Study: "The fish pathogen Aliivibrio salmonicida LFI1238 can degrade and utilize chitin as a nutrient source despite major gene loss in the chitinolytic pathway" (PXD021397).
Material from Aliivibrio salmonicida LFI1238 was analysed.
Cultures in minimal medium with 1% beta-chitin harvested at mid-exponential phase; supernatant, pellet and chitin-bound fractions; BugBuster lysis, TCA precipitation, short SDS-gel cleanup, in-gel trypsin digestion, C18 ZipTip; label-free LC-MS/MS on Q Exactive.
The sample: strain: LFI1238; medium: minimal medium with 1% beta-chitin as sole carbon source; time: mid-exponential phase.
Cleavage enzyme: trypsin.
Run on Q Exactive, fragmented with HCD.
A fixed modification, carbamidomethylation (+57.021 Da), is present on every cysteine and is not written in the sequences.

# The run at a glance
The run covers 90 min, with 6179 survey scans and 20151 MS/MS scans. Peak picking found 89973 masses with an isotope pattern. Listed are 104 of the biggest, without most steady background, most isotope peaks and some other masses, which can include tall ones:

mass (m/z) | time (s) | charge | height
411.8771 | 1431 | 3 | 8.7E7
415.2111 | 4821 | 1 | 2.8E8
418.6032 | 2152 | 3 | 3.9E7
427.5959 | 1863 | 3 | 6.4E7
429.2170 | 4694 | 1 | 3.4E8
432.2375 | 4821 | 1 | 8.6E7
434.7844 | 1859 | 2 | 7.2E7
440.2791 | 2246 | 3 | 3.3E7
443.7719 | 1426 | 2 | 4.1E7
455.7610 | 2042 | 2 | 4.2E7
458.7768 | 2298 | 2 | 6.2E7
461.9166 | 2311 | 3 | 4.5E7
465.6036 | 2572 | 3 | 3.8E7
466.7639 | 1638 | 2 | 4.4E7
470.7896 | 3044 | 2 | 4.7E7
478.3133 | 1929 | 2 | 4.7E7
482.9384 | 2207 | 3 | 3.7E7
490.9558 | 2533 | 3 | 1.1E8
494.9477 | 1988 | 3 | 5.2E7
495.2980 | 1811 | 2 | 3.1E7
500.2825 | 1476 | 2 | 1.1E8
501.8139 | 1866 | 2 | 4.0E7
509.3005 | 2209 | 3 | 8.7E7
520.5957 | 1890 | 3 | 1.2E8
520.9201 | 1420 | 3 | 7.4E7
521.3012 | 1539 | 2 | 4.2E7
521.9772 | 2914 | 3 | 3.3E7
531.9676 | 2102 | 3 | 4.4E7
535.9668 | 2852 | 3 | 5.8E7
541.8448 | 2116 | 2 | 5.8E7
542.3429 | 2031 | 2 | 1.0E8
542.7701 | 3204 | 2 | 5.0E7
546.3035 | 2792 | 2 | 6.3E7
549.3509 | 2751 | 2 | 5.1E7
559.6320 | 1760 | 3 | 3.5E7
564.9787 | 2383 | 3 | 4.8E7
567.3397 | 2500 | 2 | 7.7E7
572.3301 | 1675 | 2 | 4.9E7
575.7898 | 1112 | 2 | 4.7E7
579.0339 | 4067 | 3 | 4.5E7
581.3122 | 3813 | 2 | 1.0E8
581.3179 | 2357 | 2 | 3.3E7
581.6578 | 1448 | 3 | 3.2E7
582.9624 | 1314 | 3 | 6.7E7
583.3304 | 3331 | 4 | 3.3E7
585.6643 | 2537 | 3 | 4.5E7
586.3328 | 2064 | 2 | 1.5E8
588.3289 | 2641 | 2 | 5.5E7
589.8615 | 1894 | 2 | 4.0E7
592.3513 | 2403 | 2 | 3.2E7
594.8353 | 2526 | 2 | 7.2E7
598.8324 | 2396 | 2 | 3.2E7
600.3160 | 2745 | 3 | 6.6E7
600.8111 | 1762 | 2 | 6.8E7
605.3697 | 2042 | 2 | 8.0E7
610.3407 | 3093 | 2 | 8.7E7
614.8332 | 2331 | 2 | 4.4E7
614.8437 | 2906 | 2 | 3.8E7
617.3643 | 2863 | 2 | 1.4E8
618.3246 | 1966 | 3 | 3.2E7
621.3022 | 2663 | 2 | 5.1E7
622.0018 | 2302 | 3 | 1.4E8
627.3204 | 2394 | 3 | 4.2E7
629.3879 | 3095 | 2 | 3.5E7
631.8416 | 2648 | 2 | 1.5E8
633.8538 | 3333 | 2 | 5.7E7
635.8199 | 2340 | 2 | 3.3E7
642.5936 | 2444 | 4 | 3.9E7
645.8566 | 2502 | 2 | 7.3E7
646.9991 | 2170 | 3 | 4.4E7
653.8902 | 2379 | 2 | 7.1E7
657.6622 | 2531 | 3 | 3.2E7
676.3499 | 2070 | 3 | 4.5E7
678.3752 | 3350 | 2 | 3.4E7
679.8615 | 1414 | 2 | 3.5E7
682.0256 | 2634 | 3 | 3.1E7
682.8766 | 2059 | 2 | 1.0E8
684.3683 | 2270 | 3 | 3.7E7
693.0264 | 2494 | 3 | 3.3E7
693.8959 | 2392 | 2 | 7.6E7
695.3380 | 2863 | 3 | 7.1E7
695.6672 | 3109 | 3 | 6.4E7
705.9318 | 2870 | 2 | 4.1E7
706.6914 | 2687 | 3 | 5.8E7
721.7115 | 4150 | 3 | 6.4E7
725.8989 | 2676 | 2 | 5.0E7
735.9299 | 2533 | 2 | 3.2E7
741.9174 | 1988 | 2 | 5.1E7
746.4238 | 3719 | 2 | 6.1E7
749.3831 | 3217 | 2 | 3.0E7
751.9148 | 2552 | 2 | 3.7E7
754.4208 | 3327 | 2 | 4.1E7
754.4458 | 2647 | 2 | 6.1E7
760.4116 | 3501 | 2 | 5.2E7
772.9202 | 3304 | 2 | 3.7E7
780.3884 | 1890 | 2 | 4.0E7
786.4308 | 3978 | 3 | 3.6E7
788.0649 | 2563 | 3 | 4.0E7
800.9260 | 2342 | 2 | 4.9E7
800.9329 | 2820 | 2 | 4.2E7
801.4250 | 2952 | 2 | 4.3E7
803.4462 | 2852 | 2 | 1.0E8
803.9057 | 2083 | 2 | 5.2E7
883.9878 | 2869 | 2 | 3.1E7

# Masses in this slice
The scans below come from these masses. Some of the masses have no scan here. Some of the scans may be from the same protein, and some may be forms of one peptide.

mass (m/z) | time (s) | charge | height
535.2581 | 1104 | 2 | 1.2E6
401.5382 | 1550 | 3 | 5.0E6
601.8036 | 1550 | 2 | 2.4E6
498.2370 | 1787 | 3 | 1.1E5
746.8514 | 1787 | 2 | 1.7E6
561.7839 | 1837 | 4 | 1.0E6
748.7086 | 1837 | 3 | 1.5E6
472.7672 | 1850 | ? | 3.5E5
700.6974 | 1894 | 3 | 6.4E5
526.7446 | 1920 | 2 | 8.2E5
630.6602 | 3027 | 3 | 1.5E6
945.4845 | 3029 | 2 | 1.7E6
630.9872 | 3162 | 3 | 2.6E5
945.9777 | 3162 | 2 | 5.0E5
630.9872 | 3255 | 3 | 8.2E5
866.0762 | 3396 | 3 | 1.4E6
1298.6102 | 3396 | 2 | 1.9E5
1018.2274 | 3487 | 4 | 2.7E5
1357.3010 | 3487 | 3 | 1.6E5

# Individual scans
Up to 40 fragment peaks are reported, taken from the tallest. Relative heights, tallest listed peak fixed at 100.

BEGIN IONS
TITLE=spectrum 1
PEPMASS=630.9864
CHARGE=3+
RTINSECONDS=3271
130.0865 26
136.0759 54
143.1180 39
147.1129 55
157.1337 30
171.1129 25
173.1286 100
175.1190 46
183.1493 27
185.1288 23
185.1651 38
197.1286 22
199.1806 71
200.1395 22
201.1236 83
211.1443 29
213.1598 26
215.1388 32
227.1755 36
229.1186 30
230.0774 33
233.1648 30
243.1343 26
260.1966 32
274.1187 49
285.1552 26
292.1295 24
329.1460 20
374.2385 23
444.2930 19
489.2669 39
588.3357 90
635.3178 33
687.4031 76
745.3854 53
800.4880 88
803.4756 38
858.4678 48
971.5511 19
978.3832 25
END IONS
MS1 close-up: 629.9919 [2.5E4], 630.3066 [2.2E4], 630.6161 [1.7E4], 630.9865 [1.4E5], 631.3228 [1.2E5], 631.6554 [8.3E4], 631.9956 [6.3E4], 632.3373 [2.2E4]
Candidate peptides:
1. SLNDN(deam)GFNDILVVDNLK, 65%
2. SLNDNGFN(deam)DILVVDNLK, 15%
3. SLN(deam)DNGFNDILVVDNLK, 10%
From: ADP-L-glycero-D-manno-heptose-6-epimerase (hldD, B6EPB6)
Fragment ions (first sequence):
147.1129 → y1
260.1966 → y2
374.2385 → y3
489.2669 → y4
588.3357 → y5
687.4031 → y6
800.4880 → y7
201.1236 → b2
978.3832 → b9
130.0865 → y1-NH3
173.1286 → a2
329.1460 → int(VDN)

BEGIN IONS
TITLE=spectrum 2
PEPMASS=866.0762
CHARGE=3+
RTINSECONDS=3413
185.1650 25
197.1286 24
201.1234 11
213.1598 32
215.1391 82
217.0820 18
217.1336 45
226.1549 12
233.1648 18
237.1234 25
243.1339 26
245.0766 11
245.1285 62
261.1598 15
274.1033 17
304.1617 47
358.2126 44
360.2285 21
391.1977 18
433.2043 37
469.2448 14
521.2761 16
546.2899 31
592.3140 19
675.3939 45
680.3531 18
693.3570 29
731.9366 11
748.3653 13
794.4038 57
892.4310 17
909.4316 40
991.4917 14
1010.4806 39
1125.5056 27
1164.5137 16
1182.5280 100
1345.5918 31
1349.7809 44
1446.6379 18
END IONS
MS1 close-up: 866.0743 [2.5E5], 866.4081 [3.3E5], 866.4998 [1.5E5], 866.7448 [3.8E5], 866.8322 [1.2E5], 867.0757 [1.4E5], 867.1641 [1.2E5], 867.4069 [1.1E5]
Candidate peptides:
1. EIPFLYASSAATYGDTDTFIEER, 99%
From: ADP-L-glycero-D-manno-heptose-6-epimerase (hldD, B6EPB6)
Fragment ions:
304.1617 → y2
433.2043 → y3
546.2899 → y4
693.3570 → y5
794.4038 → y6
909.4316 → y7
1010.4806 → y8
1125.5056 → y9
1182.5280 → y10
1345.5918 → y11
1446.6379 → y12
243.1339 → b2
1164.5137 → y10-H2O
469.2448 → b4-H2O
215.1391 → a2
217.0820 → int(DT)
217.1336 → int(PF-CO)
233.1648 → int(FL-CO)
245.1285 → int(PF)
261.1598 → int(FL)
274.1033 → int(GDT)
358.2126 → int(IPF)
521.2761 → int(PFLY)
592.3140 → int(PFLYA)

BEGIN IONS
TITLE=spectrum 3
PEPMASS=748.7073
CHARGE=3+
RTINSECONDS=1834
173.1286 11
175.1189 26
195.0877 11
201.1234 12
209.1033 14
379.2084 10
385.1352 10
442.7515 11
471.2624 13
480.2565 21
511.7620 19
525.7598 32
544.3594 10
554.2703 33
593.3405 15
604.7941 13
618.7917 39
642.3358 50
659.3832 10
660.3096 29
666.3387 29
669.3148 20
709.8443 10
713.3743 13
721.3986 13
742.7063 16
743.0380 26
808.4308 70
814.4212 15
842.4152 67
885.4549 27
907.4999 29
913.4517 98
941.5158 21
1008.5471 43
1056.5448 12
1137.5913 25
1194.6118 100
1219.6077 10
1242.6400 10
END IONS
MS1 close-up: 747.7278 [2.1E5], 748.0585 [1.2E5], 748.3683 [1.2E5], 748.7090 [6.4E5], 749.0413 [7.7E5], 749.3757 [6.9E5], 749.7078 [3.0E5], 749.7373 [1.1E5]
Candidate peptides:
1. RLWADAEAHGETVSQITGFR, 90%
From: ADP-L-glycero-D-manno-heptose-6-epimerase (hldD, B6EPB6)
Fragment ions:
175.1189 → y1
379.2084 → y3
480.2565 → y4
593.3405 → y5
721.3986 → y6
808.4308 → y7
907.4999 → y8
1008.5471 → y9
1137.5913 → y10
1194.6118 → y11
666.3387 → y12++
642.3358 → b5
713.3743 → b6
842.4152 → b7
913.4517 → b8
525.7598 → b9++
554.2703 → b10++
618.7917 → b11++
669.3148 → b12++
660.3096 → b12-H2O++
709.8443 → b13-H2O++
814.4212 → a7
885.4549 → a8
742.7063 → precursor-H2O+++
743.0380 → precursor-NH3+++
173.1286 → int(TV-CO)
195.0877 → int(HG)
201.1234 → int(TV)
209.1033 → int(AH)

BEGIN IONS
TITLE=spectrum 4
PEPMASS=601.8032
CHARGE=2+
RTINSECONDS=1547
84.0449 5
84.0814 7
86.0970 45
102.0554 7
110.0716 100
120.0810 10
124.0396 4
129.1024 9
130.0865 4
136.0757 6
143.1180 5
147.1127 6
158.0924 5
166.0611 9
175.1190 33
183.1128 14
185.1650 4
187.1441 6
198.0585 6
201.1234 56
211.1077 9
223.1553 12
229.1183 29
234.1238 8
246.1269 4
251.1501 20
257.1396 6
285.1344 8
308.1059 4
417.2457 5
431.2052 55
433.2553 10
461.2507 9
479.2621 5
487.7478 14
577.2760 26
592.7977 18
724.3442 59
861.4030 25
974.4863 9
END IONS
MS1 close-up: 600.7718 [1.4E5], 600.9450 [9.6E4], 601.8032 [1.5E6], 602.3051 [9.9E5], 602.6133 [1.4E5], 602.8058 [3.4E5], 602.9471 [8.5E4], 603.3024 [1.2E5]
Candidate peptides:
1. EVLHFCIER, 99%
From: ADP-L-glycero-D-manno-heptose-6-epimerase (hldD, B6EPB6)
Fragment ions:
175.1190 → y1
417.2457 → y3
577.2760 → y4
724.3442 → y5
861.4030 → y6
431.2052 → y6++
974.4863 → y7
487.7478 → y7++
229.1183 → b2
479.2621 → b4
158.0924 → y1-NH3
211.1077 → b2-H2O
461.2507 → b4-H2O
102.0554 → a1
201.1234 → a2
592.7977 → precursor-H2O++
223.1553 → int(LH-CO)
251.1501 → int(LH)
257.1396 → int(HF-CO)
285.1344 → int(HF)
308.1059 → int(FC)
84.0449 → imm E-H2O
86.0970 → imm L/I
110.0716 → imm H
120.0810 → imm F

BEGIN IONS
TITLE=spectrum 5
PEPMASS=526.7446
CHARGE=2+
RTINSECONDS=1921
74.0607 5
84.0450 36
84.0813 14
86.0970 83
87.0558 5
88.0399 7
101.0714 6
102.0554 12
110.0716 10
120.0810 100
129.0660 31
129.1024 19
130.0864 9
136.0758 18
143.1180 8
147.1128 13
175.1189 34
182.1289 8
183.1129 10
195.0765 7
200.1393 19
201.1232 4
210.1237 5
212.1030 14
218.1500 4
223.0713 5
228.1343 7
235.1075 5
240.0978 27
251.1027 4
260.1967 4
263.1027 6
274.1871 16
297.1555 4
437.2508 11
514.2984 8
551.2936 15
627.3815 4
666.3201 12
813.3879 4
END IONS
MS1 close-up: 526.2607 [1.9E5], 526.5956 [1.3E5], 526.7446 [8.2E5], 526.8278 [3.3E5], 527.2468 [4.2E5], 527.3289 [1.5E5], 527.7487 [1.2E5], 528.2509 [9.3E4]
Candidate peptides:
1. (pyro)-QQFDNYVR, 99%
From: ADP-L-glycero-D-manno-heptose-6-epimerase (hldD, B6EPB6)
Fragment ions:
175.1189 → y1
274.1871 → y2
437.2508 → y3
551.2936 → y4
666.3201 → y5
813.3879 → y6
240.0978 → b2
223.0713 → b2-NH3
84.0450 → a1
212.1030 → a2
235.1075 → int(FD-CO)
263.1027 → int(FD)
87.0558 → imm N
88.0399 → imm D
101.0714 → imm Q
120.0810 → imm F
136.0758 → imm Y

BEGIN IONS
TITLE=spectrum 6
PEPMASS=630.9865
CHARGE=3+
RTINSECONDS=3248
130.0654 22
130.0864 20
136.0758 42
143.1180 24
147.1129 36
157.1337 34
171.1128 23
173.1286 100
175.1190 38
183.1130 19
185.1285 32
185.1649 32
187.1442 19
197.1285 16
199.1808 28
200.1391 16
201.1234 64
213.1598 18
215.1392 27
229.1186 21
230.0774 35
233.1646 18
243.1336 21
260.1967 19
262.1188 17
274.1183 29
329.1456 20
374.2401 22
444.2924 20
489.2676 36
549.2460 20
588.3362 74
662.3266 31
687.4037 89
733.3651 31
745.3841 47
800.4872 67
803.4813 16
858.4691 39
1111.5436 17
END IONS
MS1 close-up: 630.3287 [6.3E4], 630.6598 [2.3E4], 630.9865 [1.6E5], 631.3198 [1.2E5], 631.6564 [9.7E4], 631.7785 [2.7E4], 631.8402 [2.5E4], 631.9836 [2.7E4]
Candidate peptides:
1. SLNDN(deam)GFNDILVVDNLK, 65%
2. SLNDNGFN(deam)DILVVDNLK, 15%
3. SLN(deam)DNGFNDILVVDNLK, 10%
The fragments leave the site open.
From: ADP-L-glycero-D-manno-heptose-6-epimerase (hldD, B6EPB6)
Fragment ions (first sequence):
147.1129 → y1
260.1967 → y2
374.2401 → y3
489.2676 → y4
588.3362 → y5
687.4037 → y6
800.4872 → y7
201.1234 → b2
130.0864 → y1-NH3
183.1130 → b2-H2O
173.1286 → a2
185.1649 → int(LV-CO)
213.1598 → int(LV)
229.1186 → int(DI)
230.0774 → int(ND)
262.1188 → int(FN)
329.1456 → int(VDN)

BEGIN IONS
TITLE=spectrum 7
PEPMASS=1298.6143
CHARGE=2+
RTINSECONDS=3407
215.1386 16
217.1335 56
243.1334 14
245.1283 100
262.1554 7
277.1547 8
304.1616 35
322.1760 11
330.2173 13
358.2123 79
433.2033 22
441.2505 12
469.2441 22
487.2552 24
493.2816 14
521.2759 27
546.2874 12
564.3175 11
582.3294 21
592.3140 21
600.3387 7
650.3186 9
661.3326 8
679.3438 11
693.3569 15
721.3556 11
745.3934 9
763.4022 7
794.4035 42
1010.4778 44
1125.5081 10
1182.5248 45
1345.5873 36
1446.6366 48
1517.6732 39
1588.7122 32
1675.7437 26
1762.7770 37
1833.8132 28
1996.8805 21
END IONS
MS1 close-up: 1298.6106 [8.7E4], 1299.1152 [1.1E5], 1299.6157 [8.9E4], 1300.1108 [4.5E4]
The same neutral mass as scan 2, in a different charge state and at about the same time. The peaks in common include that scan's y4, y5, y6, y8, y9, y10, y11 and y12.
Candidate peptides:
1. EIPFLYASSAATYGDTDTFIEER, 99%
From: ADP-L-glycero-D-manno-heptose-6-epimerase (hldD, B6EPB6)
Fragment ions:
304.1616 → y2
433.2033 → y3
546.2874 → y4
693.3569 → y5
794.4035 → y6
1010.4778 → y8
1125.5081 → y9
1182.5248 → y10
1345.5873 → y11
1446.6366 → y12
1517.6732 → y13
1588.7122 → y14
1675.7437 → y15
1762.7770 → y16
1833.8132 → y17
1996.8805 → y18
243.1334 → b2
487.2552 → b4
600.3387 → b5
763.4022 → b6
322.1760 → b3-H2O
469.2441 → b4-H2O
582.3294 → b5-H2O
745.3934 → b6-H2O
215.1386 → a2
217.1335 → int(PF-CO)
245.1283 → int(PF)
277.1547 → int(LY)
358.2123 → int(IPF)
521.2759 → int(PFLY)
592.3140 → int(PFLYA)
679.3438 → int(PFLYAS)

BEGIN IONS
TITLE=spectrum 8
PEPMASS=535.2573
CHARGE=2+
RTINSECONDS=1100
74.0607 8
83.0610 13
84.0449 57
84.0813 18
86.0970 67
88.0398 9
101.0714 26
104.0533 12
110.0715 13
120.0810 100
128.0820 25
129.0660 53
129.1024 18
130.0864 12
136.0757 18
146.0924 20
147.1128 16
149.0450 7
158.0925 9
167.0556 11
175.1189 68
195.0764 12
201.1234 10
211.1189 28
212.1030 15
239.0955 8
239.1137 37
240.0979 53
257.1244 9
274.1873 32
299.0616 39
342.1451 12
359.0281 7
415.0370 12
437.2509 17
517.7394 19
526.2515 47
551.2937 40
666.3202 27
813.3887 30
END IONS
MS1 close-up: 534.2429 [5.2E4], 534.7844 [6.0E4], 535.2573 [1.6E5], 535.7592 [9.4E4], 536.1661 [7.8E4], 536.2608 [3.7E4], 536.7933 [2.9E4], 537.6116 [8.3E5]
Relative to scan 5, this peptide measures about 17.03 Da heavier. Shared peaks include scan 5's y1, y2, y3, y4, y5 and y6. Moved by the same mass: scan 5's b2 to 257.1244.
Candidate peptides:
1. QQFDNYVR, 99%
From: ADP-L-glycero-D-manno-heptose-6-epimerase (hldD, B6EPB6)
Fragment ions:
175.1189 → y1
274.1873 → y2
437.2509 → y3
551.2937 → y4
666.3202 → y5
813.3887 → y6
257.1244 → b2
158.0925 → y1-NH3
239.1137 → b2-H2O
240.0979 → b2-NH3
101.0714 → a1
526.2515 → precursor-H2O++
84.0449 → imm Q-NH3
88.0398 → imm D
120.0810 → imm F
136.0757 → imm Y

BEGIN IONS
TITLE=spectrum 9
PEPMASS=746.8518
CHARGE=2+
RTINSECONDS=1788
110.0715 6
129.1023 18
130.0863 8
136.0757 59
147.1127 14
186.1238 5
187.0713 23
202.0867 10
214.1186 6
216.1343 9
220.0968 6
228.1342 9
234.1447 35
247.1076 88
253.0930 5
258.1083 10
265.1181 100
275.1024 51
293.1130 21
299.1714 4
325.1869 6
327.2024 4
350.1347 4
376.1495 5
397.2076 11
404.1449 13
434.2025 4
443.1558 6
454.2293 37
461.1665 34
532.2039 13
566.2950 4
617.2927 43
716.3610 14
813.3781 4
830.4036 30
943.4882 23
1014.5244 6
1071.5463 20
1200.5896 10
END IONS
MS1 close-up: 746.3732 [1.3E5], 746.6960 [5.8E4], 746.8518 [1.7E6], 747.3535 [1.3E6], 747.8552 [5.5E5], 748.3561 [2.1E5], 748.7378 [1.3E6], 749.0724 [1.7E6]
Candidate peptides:
1. EYEGALNVYGYSK, 99%
From: ADP-L-glycero-D-manno-heptose-6-epimerase (hldD, B6EPB6)
Fragment ions:
147.1127 → y1
234.1447 → y2
397.2076 → y3
454.2293 → y4
617.2927 → y5
716.3610 → y6
830.4036 → y7
943.4882 → y8
1014.5244 → y9
1071.5463 → y10
1200.5896 → y11
293.1130 → b2
129.1023 → y1-H2O
130.0863 → y1-NH3
216.1343 → y2-H2O
813.3781 → y7-NH3
275.1024 → b2-H2O
404.1449 → b3-H2O
461.1665 → b4-H2O
532.2039 → b5-H2O
265.1181 → a2
186.1238 → int(NV-CO)
187.0713 → int(EG)
214.1186 → int(NV)
228.1342 → int(LN)
258.1083 → int(EGA)
299.1714 → int(ALN)
327.2024 → int(LNV)
350.1347 → int(YEG)
434.2025 → int(NVYG)
136.0757 → imm Y

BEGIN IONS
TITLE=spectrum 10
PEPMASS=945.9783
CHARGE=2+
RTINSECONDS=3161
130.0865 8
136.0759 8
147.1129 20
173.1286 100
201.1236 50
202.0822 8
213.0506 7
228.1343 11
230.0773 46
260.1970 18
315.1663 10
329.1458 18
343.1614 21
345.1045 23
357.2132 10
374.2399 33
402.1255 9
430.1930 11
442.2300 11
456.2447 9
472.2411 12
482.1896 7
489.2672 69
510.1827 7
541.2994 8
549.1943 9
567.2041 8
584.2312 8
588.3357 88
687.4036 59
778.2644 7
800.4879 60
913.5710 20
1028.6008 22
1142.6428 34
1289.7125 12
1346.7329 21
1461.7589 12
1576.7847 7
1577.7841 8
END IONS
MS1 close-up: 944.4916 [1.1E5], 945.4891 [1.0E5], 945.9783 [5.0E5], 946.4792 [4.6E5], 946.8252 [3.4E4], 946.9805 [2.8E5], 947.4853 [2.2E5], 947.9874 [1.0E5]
Candidate peptides:
1. SLNDN(deam)GFNDILVVDNLK, 99%
From: ADP-L-glycero-D-manno-heptose-6-epimerase (hldD, B6EPB6)
Fragment ions:
147.1129 → y1
260.1970 → y2
374.2399 → y3
489.2672 → y4
588.3357 → y5
687.4036 → y6
800.4879 → y7
913.5710 → y8
1028.6008 → y9
1142.6428 → y10
1289.7125 → y11
1346.7329 → y12
1461.7589 → y13
1576.7847 → y14
201.1236 → b2
315.1663 → b3
430.1930 → b4
130.0865 → y1-NH3
357.2132 → y3-NH3
472.2411 → y4-NH3
584.2312 → b6-H2O
173.1286 → a2
202.0822 → int(ND-CO)
228.1343 → int(LN)
230.0773 → int(ND)
329.1458 → int(VDN)
343.1614 → int(LND)
345.1045 → int(NDN(deam))
402.1255 → int(NDN(deam)G)
442.2300 → int(VDNL)
456.2447 → int(NDIL)
1577.7841 → y14 isotope

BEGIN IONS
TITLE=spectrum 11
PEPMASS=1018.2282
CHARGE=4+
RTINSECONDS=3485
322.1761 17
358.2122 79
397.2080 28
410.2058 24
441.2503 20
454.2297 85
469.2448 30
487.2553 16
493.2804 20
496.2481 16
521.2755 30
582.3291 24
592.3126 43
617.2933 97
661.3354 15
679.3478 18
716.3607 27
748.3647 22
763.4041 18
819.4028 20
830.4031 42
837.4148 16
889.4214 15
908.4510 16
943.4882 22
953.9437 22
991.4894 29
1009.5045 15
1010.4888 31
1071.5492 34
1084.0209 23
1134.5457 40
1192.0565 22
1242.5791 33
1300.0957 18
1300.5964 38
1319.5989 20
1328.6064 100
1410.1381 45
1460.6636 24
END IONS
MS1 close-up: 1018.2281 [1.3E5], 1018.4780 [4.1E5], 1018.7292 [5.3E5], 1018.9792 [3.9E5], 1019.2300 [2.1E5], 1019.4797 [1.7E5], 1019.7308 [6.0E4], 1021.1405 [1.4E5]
Compared with scan 9, the neutral mass is about 2577.19 Da heavier. Recurring here: that scan's y3, y4, y5, y6, y7, y8 and y10.
Candidate peptides:
1. EIPFLYASSAATYGDTDTFIEEREYEGALNVYGYSK, 99%
From: ADP-L-glycero-D-manno-heptose-6-epimerase (hldD, B6EPB6)
Fragment ions:
397.2080 → y3
454.2297 → y4
617.2933 → y5
716.3607 → y6
830.4031 → y7
943.4882 → y8
1071.5492 → y10
889.4214 → y15++
953.9437 → y16++
1010.4888 → y17++
1084.0209 → y18++
1134.5457 → y19++
1192.0565 → y20++
1242.5791 → y21++
1300.0957 → y22++
1328.6064 → y23++
1410.1381 → y24++
1460.6636 → y25++
487.2553 → b4
763.4041 → b6
1319.5989 → y23-H2O++
322.1761 → b3-H2O
469.2448 → b4-H2O
582.3291 → b5-H2O
358.2122 → int(IPF)
521.2755 → int(PFLY)
592.3126 → int(PFLYA)
679.3478 → int(PFLYAS)
1300.5964 → y22++ isotope

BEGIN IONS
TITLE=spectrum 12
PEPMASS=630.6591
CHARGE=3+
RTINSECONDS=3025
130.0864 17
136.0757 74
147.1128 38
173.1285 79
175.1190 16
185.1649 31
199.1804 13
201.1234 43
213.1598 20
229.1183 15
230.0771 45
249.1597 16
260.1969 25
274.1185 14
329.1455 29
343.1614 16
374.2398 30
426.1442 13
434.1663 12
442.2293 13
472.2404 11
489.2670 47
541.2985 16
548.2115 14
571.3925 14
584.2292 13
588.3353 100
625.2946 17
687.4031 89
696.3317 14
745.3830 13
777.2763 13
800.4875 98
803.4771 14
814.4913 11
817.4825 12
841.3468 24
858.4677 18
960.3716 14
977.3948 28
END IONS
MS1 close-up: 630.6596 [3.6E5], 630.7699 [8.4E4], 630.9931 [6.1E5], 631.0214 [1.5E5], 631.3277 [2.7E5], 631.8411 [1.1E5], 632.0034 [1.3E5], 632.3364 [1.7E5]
Relative to scan 10, the neutral mass is about 0.99 Da lighter. Shared peaks include that scan's b2, y1, y2, y3, y4, y5, y6 and y7.
Candidate peptides:
1. SLNDNGFNDILVVDNLK, 99%
From: ADP-L-glycero-D-manno-heptose-6-epimerase (hldD, B6EPB6)
Fragment ions:
147.1128 → y1
260.1969 → y2
374.2398 → y3
489.2670 → y4
588.3353 → y5
687.4031 → y6
800.4875 → y7
201.1234 → b2
977.3948 → b9
130.0864 → y1-NH3
472.2404 → y4-NH3
584.2292 → b6-NH3
960.3716 → b9-NH3
173.1285 → a2
185.1649 → int(LV-CO)
213.1598 → int(LV)
229.1183 → int(DI)
230.0771 → int(ND)
329.1455 → int(VDN)
343.1614 → int(LND)
434.1663 → int(DNGF)
442.2293 → int(VDNL)

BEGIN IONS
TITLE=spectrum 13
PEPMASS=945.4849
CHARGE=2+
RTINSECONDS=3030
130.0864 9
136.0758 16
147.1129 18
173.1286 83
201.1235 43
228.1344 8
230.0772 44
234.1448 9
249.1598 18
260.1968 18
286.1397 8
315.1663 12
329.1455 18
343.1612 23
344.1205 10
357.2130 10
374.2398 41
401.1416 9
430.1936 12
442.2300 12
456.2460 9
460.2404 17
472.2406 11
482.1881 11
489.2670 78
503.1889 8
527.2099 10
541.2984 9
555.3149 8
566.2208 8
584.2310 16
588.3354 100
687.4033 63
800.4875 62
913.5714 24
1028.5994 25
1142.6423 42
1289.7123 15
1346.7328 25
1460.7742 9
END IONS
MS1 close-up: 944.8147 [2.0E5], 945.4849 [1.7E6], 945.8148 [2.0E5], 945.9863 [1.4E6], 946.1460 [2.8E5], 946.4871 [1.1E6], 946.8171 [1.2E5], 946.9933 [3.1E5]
Same neutral mass as scan 12, in a different charge state and at about the same time. Recurring here: scan 12's b2, y1, y2, y3, y4, y5, y6 and y7.
Candidate peptides:
1. SLNDNGFNDILVVDNLK, 99%
From: ADP-L-glycero-D-manno-heptose-6-epimerase (hldD, B6EPB6)
Fragment ions:
147.1129 → y1
260.1968 → y2
374.2398 → y3
489.2670 → y4
588.3354 → y5
687.4033 → y6
800.4875 → y7
913.5714 → y8
1028.5994 → y9
1142.6423 → y10
1289.7123 → y11
1346.7328 → y12
1460.7742 → y13
201.1235 → b2
315.1663 → b3
430.1936 → b4
130.0864 → y1-NH3
357.2130 → y3-NH3
472.2406 → y4-NH3
527.2099 → b5-NH3
584.2310 → b6-NH3
173.1286 → a2
228.1344 → int(LN)
230.0772 → int(ND)
329.1455 → int(VDN)
343.1612 → int(LND)
344.1205 → int(NDN)
401.1416 → int(NDNG)
442.2300 → int(VDNL)
456.2460 → int(NDIL)

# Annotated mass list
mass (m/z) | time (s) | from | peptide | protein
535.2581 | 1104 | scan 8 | QQFDNYVR | hldD
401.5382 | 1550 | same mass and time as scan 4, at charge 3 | EVLHFCIER | hldD
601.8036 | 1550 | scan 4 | EVLHFCIER | hldD
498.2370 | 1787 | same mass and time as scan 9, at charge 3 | EYEGALNVYGYSK | hldD
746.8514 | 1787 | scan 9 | EYEGALNVYGYSK | hldD
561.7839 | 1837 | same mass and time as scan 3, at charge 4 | RLWADAEAHGETVSQITGFR | hldD
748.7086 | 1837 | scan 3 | RLWADAEAHGETVSQITGFR | hldD
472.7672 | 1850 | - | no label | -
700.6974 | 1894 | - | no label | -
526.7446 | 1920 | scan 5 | (pyro)-QQFDNYVR | hldD
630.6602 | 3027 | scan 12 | SLNDNGFNDILVVDNLK | hldD
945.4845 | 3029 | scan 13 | SLNDNGFNDILVVDNLK | hldD
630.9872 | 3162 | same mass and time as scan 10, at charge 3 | SLNDN(deam)GFNDILVVDNLK | hldD
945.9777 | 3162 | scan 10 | SLNDN(deam)GFNDILVVDNLK | hldD
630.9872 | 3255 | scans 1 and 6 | SLNDN(deam)GFNDILVVDNLK (site uncertain) | hldD
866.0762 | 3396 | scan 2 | EIPFLYASSAATYGDTDTFIEER | hldD
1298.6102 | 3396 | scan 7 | EIPFLYASSAATYGDTDTFIEER | hldD
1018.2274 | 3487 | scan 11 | EIPFLYASSAATYGDTDTFIEEREYEGALNVYGYSK | hldD
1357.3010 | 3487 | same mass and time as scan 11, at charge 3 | EIPFLYASSAATYGDTDTFIEEREYEGALNVYGYSK | hldD

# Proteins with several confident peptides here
- Scans 1, 2, 3, 4, 5, 6, 7, 8, 9, 10, 11, 12 and 13: 7 peptides of ADP-L-glycero-D-manno-heptose-6-epimerase (hldD, B6EPB6). These scans cover residues 18-34 and 99-171 of its 313 residues.